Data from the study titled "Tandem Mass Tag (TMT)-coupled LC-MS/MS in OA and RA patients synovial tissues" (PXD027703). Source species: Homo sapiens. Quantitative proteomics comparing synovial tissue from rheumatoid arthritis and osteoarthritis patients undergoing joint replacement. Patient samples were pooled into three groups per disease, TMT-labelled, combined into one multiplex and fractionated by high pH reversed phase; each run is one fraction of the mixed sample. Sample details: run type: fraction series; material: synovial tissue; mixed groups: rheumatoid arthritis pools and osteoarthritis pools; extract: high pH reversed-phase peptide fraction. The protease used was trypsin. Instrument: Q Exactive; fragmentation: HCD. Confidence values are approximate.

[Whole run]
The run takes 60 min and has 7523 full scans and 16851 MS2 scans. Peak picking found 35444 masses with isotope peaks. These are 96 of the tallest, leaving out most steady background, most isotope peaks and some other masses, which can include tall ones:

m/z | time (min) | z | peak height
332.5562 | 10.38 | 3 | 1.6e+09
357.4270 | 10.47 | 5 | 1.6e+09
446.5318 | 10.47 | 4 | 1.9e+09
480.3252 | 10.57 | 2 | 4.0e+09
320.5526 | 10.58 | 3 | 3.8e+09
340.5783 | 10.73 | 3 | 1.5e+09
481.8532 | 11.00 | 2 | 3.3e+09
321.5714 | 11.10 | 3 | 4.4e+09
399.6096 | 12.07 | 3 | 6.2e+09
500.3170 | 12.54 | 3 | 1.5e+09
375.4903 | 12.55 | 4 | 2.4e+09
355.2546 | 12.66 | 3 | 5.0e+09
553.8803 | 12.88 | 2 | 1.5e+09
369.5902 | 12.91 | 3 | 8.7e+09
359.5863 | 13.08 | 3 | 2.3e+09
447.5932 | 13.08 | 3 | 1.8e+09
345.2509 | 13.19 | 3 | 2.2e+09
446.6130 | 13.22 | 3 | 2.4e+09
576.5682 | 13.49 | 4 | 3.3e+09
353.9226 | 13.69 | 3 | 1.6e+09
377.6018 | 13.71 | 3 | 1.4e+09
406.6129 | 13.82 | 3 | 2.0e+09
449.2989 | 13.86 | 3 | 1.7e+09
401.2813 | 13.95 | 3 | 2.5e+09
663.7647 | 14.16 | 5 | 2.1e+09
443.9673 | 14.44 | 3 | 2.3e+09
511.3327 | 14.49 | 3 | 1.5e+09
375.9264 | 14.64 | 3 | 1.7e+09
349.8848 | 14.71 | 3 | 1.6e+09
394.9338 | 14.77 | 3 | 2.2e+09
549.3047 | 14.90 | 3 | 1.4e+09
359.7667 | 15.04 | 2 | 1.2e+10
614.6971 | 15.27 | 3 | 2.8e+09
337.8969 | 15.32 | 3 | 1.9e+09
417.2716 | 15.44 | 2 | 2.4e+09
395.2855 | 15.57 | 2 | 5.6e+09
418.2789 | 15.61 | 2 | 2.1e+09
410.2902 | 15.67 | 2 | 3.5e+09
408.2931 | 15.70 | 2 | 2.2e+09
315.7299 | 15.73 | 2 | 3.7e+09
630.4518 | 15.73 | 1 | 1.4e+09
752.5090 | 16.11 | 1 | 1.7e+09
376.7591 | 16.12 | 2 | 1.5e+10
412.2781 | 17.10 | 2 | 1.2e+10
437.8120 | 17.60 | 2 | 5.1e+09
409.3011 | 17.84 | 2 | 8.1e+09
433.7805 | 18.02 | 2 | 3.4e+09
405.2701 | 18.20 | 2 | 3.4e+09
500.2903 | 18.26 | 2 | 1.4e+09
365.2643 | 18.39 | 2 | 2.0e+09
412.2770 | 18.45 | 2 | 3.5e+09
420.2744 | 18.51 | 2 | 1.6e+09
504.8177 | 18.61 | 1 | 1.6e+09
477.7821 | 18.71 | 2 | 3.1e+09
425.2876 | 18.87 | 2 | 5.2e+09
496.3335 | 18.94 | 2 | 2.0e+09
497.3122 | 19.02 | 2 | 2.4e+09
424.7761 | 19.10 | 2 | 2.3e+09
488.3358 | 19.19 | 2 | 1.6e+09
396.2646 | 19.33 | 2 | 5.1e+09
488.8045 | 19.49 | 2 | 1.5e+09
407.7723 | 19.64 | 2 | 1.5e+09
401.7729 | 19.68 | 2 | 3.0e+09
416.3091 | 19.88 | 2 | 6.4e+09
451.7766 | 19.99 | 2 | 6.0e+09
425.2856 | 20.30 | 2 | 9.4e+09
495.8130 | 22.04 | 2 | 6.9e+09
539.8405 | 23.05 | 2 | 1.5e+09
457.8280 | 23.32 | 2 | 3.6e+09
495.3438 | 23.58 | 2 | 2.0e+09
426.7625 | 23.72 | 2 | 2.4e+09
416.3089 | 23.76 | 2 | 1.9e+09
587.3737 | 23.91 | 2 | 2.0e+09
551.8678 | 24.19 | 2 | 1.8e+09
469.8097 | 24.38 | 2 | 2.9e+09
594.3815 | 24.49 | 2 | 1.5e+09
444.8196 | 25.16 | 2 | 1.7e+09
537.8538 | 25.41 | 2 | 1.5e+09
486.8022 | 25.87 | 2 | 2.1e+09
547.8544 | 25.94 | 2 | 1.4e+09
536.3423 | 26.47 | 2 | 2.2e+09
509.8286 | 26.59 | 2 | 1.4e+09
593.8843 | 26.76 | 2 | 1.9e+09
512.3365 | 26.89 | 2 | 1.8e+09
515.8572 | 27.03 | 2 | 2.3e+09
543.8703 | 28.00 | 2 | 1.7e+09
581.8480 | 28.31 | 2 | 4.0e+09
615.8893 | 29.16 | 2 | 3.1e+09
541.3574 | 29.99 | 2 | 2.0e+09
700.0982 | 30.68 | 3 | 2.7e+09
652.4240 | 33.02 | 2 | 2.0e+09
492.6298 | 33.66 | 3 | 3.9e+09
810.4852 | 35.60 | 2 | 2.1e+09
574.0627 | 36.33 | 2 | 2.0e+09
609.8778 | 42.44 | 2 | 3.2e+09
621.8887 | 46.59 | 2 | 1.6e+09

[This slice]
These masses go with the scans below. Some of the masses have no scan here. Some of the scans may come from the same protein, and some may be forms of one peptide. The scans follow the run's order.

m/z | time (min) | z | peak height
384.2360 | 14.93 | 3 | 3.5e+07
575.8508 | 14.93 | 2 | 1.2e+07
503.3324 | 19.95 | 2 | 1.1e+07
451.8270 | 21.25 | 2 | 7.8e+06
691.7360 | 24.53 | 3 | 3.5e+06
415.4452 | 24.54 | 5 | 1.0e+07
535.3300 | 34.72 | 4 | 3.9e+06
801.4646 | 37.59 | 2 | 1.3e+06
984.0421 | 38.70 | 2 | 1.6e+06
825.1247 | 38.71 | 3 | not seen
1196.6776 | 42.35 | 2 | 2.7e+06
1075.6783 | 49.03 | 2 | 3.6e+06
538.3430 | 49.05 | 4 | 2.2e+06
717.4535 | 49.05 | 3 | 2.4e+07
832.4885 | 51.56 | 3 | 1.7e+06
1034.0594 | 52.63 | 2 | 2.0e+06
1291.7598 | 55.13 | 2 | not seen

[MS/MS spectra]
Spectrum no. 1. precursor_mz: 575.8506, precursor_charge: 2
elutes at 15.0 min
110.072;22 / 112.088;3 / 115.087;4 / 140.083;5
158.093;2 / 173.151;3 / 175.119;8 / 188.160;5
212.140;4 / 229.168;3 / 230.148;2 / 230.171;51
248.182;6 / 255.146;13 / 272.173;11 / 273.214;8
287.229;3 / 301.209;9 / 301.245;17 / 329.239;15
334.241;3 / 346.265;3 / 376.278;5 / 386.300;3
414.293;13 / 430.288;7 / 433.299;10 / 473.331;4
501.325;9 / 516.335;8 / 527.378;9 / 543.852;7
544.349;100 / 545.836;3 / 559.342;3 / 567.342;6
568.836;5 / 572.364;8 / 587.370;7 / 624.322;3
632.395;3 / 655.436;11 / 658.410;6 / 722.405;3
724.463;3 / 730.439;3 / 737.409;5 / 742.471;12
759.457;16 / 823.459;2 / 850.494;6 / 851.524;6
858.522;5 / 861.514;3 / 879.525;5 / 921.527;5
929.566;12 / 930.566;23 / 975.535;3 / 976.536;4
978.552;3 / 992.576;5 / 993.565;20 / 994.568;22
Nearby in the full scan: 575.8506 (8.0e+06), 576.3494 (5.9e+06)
Likeliest peptide: [TMT6plex]-ALLQSHPR
Confidence: 99%
Marked peaks:
  110.072 immonium H
  112.088 immonium R-NH3
  158.093 y1-NH3
  175.119 y1
  230.171 cleaved tag
  255.146 y2-NH3
  272.173 y2
  273.214 a1
  301.209 b1
  386.300 a2
  414.293 b2
  527.378 b3
  567.342 precursor-NH3^2+
  624.322 y5
  655.436 b4
  724.463 b5-H2O
  737.409 y6
  742.471 b5
  850.494 y7
  861.514 b6-H2O
  879.525 b6
Apparently also in the isolation window: [TMT6plex]-VTAAM[Oxidation]GK[TMT6plex] (2+), giving y1 376.278, b2 430.288, y2 433.299, b3 501.325, b4 572.364, y5 722.405, y6 823.459

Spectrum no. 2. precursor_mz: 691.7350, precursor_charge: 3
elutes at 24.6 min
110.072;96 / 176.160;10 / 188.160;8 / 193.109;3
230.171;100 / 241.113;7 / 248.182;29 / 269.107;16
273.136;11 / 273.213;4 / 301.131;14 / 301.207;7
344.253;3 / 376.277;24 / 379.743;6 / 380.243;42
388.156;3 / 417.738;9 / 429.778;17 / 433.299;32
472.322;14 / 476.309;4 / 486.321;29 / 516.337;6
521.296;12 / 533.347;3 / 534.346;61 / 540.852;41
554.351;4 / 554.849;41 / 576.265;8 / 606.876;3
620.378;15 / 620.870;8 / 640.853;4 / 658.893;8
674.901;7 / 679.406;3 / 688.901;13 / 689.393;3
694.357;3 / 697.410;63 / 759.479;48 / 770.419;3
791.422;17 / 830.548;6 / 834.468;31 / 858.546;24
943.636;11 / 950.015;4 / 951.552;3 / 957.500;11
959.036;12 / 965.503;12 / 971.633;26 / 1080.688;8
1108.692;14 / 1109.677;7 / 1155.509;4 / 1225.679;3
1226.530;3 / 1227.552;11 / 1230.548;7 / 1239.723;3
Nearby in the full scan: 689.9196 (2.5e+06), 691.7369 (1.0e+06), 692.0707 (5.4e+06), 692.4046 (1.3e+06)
Likeliest peptide: [TMT6plex]-K[TMT6plex]GDVLHMHYTGK[TMT6plex]
Confidence: 99%
Marked peaks:
  110.072 immonium H
  230.171 cleaved tag
  241.113 int. HM-CO
  269.107 int. HM
  273.136 int. HY-CO
  301.131 int. HY
  376.277 y1
  380.243 b3^2+
  417.738 y5^2+
  429.778 b4^2+
  433.299 y2
  486.321 b5^2+
  516.337 y3-H2O
  534.346 y3
  554.849 b6^2+
  679.406 y4-H2O
  688.901 b8^2+
  697.410 y4
  759.479 b3
  830.548 a4
  834.468 y5
  858.546 b4
  943.636 a5
  965.503 y6
  971.633 b5
  1108.692 b6
  1239.723 b7

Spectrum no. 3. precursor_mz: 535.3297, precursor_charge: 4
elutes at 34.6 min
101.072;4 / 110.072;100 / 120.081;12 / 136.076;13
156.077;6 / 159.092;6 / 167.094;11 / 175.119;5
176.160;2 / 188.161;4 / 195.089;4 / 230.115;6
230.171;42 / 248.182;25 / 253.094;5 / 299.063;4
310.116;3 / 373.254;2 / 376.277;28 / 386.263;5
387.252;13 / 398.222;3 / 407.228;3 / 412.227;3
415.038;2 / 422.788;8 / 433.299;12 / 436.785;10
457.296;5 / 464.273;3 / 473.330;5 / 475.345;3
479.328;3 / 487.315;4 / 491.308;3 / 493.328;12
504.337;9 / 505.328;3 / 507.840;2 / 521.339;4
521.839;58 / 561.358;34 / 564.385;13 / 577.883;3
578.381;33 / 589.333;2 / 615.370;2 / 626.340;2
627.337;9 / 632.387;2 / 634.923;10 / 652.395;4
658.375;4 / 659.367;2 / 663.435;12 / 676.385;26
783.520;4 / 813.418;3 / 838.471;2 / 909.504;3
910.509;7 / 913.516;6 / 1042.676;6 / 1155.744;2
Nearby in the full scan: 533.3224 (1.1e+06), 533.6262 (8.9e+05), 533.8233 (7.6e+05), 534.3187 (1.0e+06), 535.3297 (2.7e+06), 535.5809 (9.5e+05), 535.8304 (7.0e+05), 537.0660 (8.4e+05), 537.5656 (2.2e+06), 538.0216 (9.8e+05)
Likeliest peptide: [TMT6plex]-K[TMT6plex]GEVLGLLGHN[Deamidated]GAGK[TMT6plex]
Confidence: 50%
Competing matches: [TMT6plex]-K[TMT6plex]GEVIGLLGHN[Deamidated]GAGK[TMT6plex] - 50%
Marked peaks, taking the likeliest candidate:
  110.072 immonium H
  167.094 int. GH-CO
  195.089 int. GH
  230.171 cleaved tag
  253.094 int. HN[Deamidated]
  310.116 int. GHN[Deamidated]
  376.277 y1
  387.252 b3^2+
  407.228 y6^2+
  433.299 y2
  436.785 b4^2+
  487.315 y3-NH3
  493.328 b5^2+
  504.337 y3
  521.839 b6^2+
  561.358 y4
  578.381 b7^2+
  634.923 b8^2+
  663.435 b9^2+
  676.385 y5
  1042.676 b6

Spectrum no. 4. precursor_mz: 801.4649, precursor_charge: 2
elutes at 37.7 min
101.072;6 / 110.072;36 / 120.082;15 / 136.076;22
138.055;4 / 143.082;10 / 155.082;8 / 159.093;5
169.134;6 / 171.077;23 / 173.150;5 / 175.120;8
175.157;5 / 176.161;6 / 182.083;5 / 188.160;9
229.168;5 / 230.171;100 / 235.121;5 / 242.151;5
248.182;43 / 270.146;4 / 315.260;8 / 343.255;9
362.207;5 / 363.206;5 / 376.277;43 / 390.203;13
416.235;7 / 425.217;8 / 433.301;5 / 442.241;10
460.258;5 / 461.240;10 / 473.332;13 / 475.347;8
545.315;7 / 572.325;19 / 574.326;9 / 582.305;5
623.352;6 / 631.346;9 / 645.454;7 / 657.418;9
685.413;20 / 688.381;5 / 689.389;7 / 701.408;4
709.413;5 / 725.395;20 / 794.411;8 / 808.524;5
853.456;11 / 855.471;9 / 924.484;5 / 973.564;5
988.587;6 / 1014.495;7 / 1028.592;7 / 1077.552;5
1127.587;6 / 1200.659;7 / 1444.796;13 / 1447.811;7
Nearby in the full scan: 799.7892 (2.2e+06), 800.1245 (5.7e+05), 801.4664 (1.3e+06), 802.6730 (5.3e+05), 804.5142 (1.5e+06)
Likeliest peptide: [TMT6plex]-C[Carbamidomethyl]ALGYYGIVK[TMT6plex]
Confidence: 99%
Marked peaks:
  136.076 immonium Y
  230.171 cleaved tag
  242.151 int. ALG
  362.207 a1
  376.277 y1
  390.203 b1
  461.240 b2
  475.347 y2
  574.326 b3
  631.346 b4
  645.454 y4
  794.411 b5
  808.524 y5
  1014.495 b7
  1028.592 y7
  1127.587 b8

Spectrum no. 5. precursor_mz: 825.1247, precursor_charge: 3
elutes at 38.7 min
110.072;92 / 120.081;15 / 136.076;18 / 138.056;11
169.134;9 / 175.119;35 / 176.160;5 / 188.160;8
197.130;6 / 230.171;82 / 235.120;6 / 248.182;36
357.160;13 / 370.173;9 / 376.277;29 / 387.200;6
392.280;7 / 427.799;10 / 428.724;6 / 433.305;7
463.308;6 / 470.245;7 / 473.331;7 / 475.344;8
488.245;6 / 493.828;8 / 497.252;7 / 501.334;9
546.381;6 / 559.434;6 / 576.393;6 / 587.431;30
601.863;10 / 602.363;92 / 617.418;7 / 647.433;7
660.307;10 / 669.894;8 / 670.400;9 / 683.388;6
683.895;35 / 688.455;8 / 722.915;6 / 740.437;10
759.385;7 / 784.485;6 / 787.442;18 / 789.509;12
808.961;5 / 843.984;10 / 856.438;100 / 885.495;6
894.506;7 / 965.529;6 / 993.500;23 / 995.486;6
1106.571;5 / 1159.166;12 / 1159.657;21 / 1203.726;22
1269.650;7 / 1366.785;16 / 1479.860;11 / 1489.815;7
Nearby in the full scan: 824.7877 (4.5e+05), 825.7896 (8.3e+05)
Likeliest peptide: [TMT6plex]-K[TMT6plex]PVAFSDYIHPVC[Carbamidomethyl]LPDR at M+1
Confidence: 99%
Marked peaks:
  110.072 immonium H
  120.081 immonium F
  136.076 immonium Y
  169.134 int. PV-CO
  175.119 y1
  197.130 int. PV
  230.171 cleaved tag
  235.120 int. HP
  357.160 int. PVC[Carbamidomethyl]
  370.173 y3-NH3
  387.200 y3
  392.280 b3^2+
  427.799 b4^2+
  428.724 y7^2+
  470.245 int. PVC[Carbamidomethyl]L
  488.245 y8-H2O^2+
  497.252 y8^2+
  501.334 b5^2+
  559.434 a1
  587.431 b1
  602.363 b7^2+
  683.895 b8^2+
  740.437 b9^2+
  759.385 y6
  808.961 b10^2+
  856.438 y7
  993.500 y8
  1106.571 y9
  1203.726 b7
  1269.650 y10
  1366.785 b8
  1479.860 b9

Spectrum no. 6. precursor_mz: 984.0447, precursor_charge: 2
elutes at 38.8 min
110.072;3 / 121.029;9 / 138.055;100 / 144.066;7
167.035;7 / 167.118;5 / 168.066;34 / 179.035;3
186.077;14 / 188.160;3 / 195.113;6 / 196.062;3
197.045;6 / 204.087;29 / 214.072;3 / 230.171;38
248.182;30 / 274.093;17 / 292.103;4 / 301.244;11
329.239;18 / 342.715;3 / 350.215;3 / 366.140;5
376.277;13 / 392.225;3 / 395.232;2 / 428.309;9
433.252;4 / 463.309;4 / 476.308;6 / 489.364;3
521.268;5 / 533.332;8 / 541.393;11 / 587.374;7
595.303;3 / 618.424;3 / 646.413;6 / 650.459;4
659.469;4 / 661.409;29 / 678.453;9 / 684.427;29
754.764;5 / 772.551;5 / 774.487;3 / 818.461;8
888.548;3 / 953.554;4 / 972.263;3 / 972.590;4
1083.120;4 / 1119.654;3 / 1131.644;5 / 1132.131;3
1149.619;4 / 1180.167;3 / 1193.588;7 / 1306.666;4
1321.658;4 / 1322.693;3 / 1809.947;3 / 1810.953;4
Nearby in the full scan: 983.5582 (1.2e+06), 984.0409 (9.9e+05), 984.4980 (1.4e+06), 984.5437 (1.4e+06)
Likeliest peptide: [TMT6plex]-VFGIGDC[Carbamidomethyl]TNLPTSK[TMT6plex]
Confidence: 99%
Marked peaks:
  230.171 cleaved tag
  301.244 a1
  329.239 b1
  376.277 y1
  463.309 y2
  476.308 b2
  533.332 b3
  646.413 b4
  661.409 y4
  774.487 y5
  818.461 b6
  888.548 y6
  1149.619 y8
  1193.588 b9
  1306.666 b10
  1321.658 y10

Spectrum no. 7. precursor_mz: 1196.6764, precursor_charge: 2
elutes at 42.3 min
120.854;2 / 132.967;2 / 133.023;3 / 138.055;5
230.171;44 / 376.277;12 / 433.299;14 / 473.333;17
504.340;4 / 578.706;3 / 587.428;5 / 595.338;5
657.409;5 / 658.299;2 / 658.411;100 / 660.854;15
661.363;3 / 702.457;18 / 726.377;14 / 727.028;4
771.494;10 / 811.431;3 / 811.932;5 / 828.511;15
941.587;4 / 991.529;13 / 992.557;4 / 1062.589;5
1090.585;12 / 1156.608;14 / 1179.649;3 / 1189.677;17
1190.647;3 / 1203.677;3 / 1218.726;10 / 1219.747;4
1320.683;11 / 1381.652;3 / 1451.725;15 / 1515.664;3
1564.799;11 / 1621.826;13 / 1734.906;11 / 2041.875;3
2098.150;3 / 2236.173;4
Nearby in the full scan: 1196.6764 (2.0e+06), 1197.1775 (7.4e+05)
Likeliest peptide: [TMT6plex]-K[TMT6plex]DC[Carbamidomethyl]EVVMMIGLPGAGK[TMT6plex]
Confidence: 99%
Marked peaks:
  230.171 cleaved tag
  376.277 y1
  433.299 y2
  504.340 y3
  587.428 b1
  658.411 y5
  702.457 b2
  726.377 b8^2+
  771.494 y6
  811.431 b10^2+
  811.932 b10^2+ isotope
  828.511 y7
  941.587 y8
  991.529 b4
  1090.585 b5
  1189.677 b6
  1203.677 y10
  1320.683 b7
  1451.725 b8
  1564.799 b9
  1621.826 b10
  1734.906 b11

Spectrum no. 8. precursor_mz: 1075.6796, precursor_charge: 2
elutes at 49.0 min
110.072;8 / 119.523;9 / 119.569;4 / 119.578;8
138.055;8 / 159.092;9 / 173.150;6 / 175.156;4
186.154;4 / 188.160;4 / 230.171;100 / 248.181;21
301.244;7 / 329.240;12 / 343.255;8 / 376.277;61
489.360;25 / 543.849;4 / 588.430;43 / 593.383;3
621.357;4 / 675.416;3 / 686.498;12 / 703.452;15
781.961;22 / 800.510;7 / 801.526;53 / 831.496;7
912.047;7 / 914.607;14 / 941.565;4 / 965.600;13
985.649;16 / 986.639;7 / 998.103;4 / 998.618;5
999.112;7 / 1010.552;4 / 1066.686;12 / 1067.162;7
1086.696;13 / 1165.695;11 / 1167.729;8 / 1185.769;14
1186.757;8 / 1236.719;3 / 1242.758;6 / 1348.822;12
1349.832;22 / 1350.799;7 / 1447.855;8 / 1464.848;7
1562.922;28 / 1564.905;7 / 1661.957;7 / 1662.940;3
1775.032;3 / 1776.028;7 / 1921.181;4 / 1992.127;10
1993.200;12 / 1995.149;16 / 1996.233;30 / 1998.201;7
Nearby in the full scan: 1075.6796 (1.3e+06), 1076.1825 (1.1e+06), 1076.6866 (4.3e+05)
Likeliest peptide: [TMT6plex]-VK[TMT6plex]DLATVYVDVLK[TMT6plex]
Confidence: 99%
Marked peaks:
  230.171 cleaved tag
  301.244 a1
  329.240 b1
  376.277 y1
  489.360 y2
  543.849 b6^2+
  588.430 y3
  593.383 b7^2+
  675.416 y10^2+
  686.498 b2
  703.452 y4
  781.961 b10^2+
  801.526 b3
  831.496 b11^2+
  914.607 b4
  965.600 y6
  985.649 b5
  1066.686 precursor-H2O^2+
  1067.162 precursor-NH3^2+
  1086.696 b6
  1165.695 y8
  1185.769 b7
  1348.822 b8
  1349.832 y10
  1464.848 y11
  1562.922 b10

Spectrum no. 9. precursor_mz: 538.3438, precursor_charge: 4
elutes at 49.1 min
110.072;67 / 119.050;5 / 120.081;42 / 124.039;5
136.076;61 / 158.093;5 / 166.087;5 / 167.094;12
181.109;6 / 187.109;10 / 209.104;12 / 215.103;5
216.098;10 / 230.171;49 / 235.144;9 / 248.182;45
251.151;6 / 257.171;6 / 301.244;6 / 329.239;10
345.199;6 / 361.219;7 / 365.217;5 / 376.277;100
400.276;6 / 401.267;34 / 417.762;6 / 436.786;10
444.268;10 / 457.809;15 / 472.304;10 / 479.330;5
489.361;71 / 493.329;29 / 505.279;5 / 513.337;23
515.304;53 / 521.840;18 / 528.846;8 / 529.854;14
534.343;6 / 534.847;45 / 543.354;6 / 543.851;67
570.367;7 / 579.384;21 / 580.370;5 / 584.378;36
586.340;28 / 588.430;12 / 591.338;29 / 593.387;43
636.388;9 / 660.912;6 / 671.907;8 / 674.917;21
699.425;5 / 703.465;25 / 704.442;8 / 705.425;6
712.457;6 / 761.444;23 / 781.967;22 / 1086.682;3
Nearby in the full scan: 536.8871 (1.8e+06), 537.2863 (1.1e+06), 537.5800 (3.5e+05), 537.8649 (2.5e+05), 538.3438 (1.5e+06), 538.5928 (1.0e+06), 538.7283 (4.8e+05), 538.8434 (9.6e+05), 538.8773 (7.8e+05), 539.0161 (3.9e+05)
Same neutral mass as scan 8, at another charge and at about the same time. The peaks in common include that scan's b1, b6^2+, b7^2+, b10^2+, y1, y2 and y3.
Likeliest peptide: [TMT6plex]-VK[TMT6plex]DLATVYVDVLK[TMT6plex]
Confidence: 99%
Marked peaks:
  136.076 immonium Y
  187.109 int. VD-CO
  215.103 int. VD
  230.171 cleaved tag
  301.244 a1
  329.239 b1
  376.277 y1
  401.267 b3^2+
  457.809 b4^2+
  489.361 y2
  493.329 b5^2+
  534.847 b6-H2O^2+
  543.851 b6^2+
  584.378 b7-H2O^2+
  588.430 y3
  593.387 b7^2+
  674.917 b8^2+
  781.967 b10^2+

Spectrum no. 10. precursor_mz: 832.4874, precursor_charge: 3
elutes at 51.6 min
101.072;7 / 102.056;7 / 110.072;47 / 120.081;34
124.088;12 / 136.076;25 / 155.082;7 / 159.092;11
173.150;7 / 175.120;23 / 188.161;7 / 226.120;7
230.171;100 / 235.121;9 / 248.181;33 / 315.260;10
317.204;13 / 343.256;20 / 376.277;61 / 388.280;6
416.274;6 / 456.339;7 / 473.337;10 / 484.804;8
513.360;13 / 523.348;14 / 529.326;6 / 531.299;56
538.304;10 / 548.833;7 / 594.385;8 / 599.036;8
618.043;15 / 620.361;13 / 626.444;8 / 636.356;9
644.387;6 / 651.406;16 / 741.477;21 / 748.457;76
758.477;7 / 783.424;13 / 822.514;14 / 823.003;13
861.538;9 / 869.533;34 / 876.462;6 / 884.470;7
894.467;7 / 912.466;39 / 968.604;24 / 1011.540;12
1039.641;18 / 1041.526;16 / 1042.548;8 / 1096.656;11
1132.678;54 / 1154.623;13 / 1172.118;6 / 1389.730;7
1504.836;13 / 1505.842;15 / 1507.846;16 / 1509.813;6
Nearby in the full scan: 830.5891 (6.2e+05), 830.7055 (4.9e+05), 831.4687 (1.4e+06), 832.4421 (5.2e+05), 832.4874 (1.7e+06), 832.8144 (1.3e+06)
Likeliest peptide: [TMT6plex]-LLGITK[TMT6plex]EC[Carbamidomethyl]VM[Oxidation]RVDEK[TMT6plex] at M+1
Confidence: 75%
Marked peaks:
  102.056 immonium E
  230.171 cleaved tag
  315.260 a1
  343.256 b1
  376.277 y1
  456.339 b2
  513.360 b3
  626.444 b4
  1011.540 y13-NH3^2+

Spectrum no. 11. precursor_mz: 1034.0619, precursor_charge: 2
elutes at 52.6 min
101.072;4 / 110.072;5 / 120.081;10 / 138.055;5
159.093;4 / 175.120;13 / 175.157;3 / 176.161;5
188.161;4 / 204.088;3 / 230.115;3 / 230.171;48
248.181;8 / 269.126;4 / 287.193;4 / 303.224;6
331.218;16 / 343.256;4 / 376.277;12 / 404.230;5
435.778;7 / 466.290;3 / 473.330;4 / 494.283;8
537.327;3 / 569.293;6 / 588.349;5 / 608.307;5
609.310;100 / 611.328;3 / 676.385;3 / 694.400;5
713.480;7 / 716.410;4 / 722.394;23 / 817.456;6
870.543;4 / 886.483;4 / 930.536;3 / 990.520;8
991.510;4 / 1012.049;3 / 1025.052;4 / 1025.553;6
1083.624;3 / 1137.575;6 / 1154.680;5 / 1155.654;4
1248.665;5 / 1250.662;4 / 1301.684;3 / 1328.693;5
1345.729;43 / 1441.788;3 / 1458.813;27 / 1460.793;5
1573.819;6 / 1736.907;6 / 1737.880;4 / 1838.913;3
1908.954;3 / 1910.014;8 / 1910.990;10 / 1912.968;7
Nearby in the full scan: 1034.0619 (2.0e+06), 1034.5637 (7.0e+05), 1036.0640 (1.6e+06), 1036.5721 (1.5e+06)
Likeliest peptide: [TMT6plex]-TYDLPGNFLTQALTQR
Confidence: 99%
Marked peaks:
  101.072 immonium Q
  120.081 immonium F
  175.120 y1
  230.115 int. TQ
  230.171 cleaved tag
  269.126 int. PGN
  303.224 a1
  331.218 b1
  404.230 y3
  466.290 a2
  494.283 b2
  588.349 y5
  609.310 b3
  694.400 a4
  716.410 y6
  722.394 b4
  817.456 y7
  930.536 y8
  990.520 b7
  1025.052 precursor-H2O^2+
  1025.553 precursor-NH3^2+
  1137.575 b8
  1248.665 y11
  1250.662 b9
  1328.693 y12-NH3
  1345.729 y12
  1441.788 y13-NH3
  1458.813 y13
  1573.819 y14
  1736.907 y15

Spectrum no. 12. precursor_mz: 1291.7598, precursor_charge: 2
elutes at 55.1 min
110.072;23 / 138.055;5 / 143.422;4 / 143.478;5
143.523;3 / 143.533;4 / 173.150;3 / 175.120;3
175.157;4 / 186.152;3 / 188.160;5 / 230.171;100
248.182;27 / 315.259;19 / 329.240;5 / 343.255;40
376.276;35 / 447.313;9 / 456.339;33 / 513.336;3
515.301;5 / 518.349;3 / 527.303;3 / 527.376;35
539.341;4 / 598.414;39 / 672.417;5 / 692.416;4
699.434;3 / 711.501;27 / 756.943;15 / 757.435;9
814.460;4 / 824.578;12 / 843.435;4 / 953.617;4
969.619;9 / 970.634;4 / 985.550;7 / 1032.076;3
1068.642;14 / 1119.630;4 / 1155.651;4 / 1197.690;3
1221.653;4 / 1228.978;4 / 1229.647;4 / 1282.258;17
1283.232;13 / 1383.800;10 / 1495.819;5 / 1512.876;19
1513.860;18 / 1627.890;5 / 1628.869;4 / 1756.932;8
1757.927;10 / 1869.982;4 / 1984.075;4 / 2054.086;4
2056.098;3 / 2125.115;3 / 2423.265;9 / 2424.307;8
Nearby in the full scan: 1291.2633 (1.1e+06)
Likeliest peptide: [TMT6plex]-LLAALLEDEGGSGRPLLQAAK[TMT6plex] at M+2
Confidence: 90%
Marked peaks:
  230.171 cleaved tag
  315.259 a1
  343.255 b1
  376.276 y1
  447.313 y2
  456.339 b2
  518.349 y3
  527.376 b3
  598.414 b4
  692.416 y12^2+
  711.501 b5
  756.943 y13^2+
  814.460 y14^2+
  824.578 b6
  953.617 b7
  969.619 y7
  1032.076 b18^2+
  1068.642 b8
  1119.630 y20^2+
  1197.690 b9
  1282.258 precursor-NH3^2+
  1383.800 y12
  1495.819 y13-NH3
  1512.876 y13
  1627.890 y14
  1756.932 y15
  1757.927 y15 isotope

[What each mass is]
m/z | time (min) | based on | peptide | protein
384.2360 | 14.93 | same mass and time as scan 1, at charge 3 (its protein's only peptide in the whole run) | [TMT6plex]-ALLQSHPR | CRAT (rests on one peptide)
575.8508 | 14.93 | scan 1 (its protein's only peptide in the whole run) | [TMT6plex]-ALLQSHPR | CRAT (rests on one peptide)
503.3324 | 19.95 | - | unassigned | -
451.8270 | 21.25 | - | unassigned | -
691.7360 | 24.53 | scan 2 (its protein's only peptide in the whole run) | [TMT6plex]-K[TMT6plex]GDVLHMHYTGK[TMT6plex] | FKBP2 (rests on one peptide)
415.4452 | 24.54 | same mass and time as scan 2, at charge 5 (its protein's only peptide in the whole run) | [TMT6plex]-K[TMT6plex]GDVLHMHYTGK[TMT6plex] | FKBP2 (rests on one peptide)
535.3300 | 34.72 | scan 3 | [TMT6plex]-K[TMT6plex]GEVLGLLGHN[Deamidated]GAGK[TMT6plex] (I or L uncertain) | ABCA8 (or a close relative)
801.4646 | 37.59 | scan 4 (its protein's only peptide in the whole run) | [TMT6plex]-C[Carbamidomethyl]ALGYYGIVK[TMT6plex] | LAMA2 (rests on one peptide)
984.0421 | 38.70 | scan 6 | [TMT6plex]-VFGIGDC[Carbamidomethyl]TNLPTSK[TMT6plex] | SQOR
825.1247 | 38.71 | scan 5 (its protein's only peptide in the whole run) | [TMT6plex]-K[TMT6plex]PVAFSDYIHPVC[Carbamidomethyl]LPDR at M+1 | F2 (rests on one peptide)
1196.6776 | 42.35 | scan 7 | [TMT6plex]-K[TMT6plex]DC[Carbamidomethyl]EVVMMIGLPGAGK[TMT6plex] | HNRNPU
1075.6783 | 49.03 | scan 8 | [TMT6plex]-VK[TMT6plex]DLATVYVDVLK[TMT6plex] | APOA1
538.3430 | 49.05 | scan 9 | [TMT6plex]-VK[TMT6plex]DLATVYVDVLK[TMT6plex] | APOA1
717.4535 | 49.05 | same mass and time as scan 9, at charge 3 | [TMT6plex]-VK[TMT6plex]DLATVYVDVLK[TMT6plex] | APOA1
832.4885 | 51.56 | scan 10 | [TMT6plex]-LLGITK[TMT6plex]EC[Carbamidomethyl]VM[Oxidation]RVDEK[TMT6plex] at M+1 (uncertain) | TLN1, if the peptide is right
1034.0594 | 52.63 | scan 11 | [TMT6plex]-TYDLPGNFLTQALTQR | UFL1
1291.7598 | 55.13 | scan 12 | [TMT6plex]-LLAALLEDEGGSGRPLLQAAK[TMT6plex] at M+2 | TLN1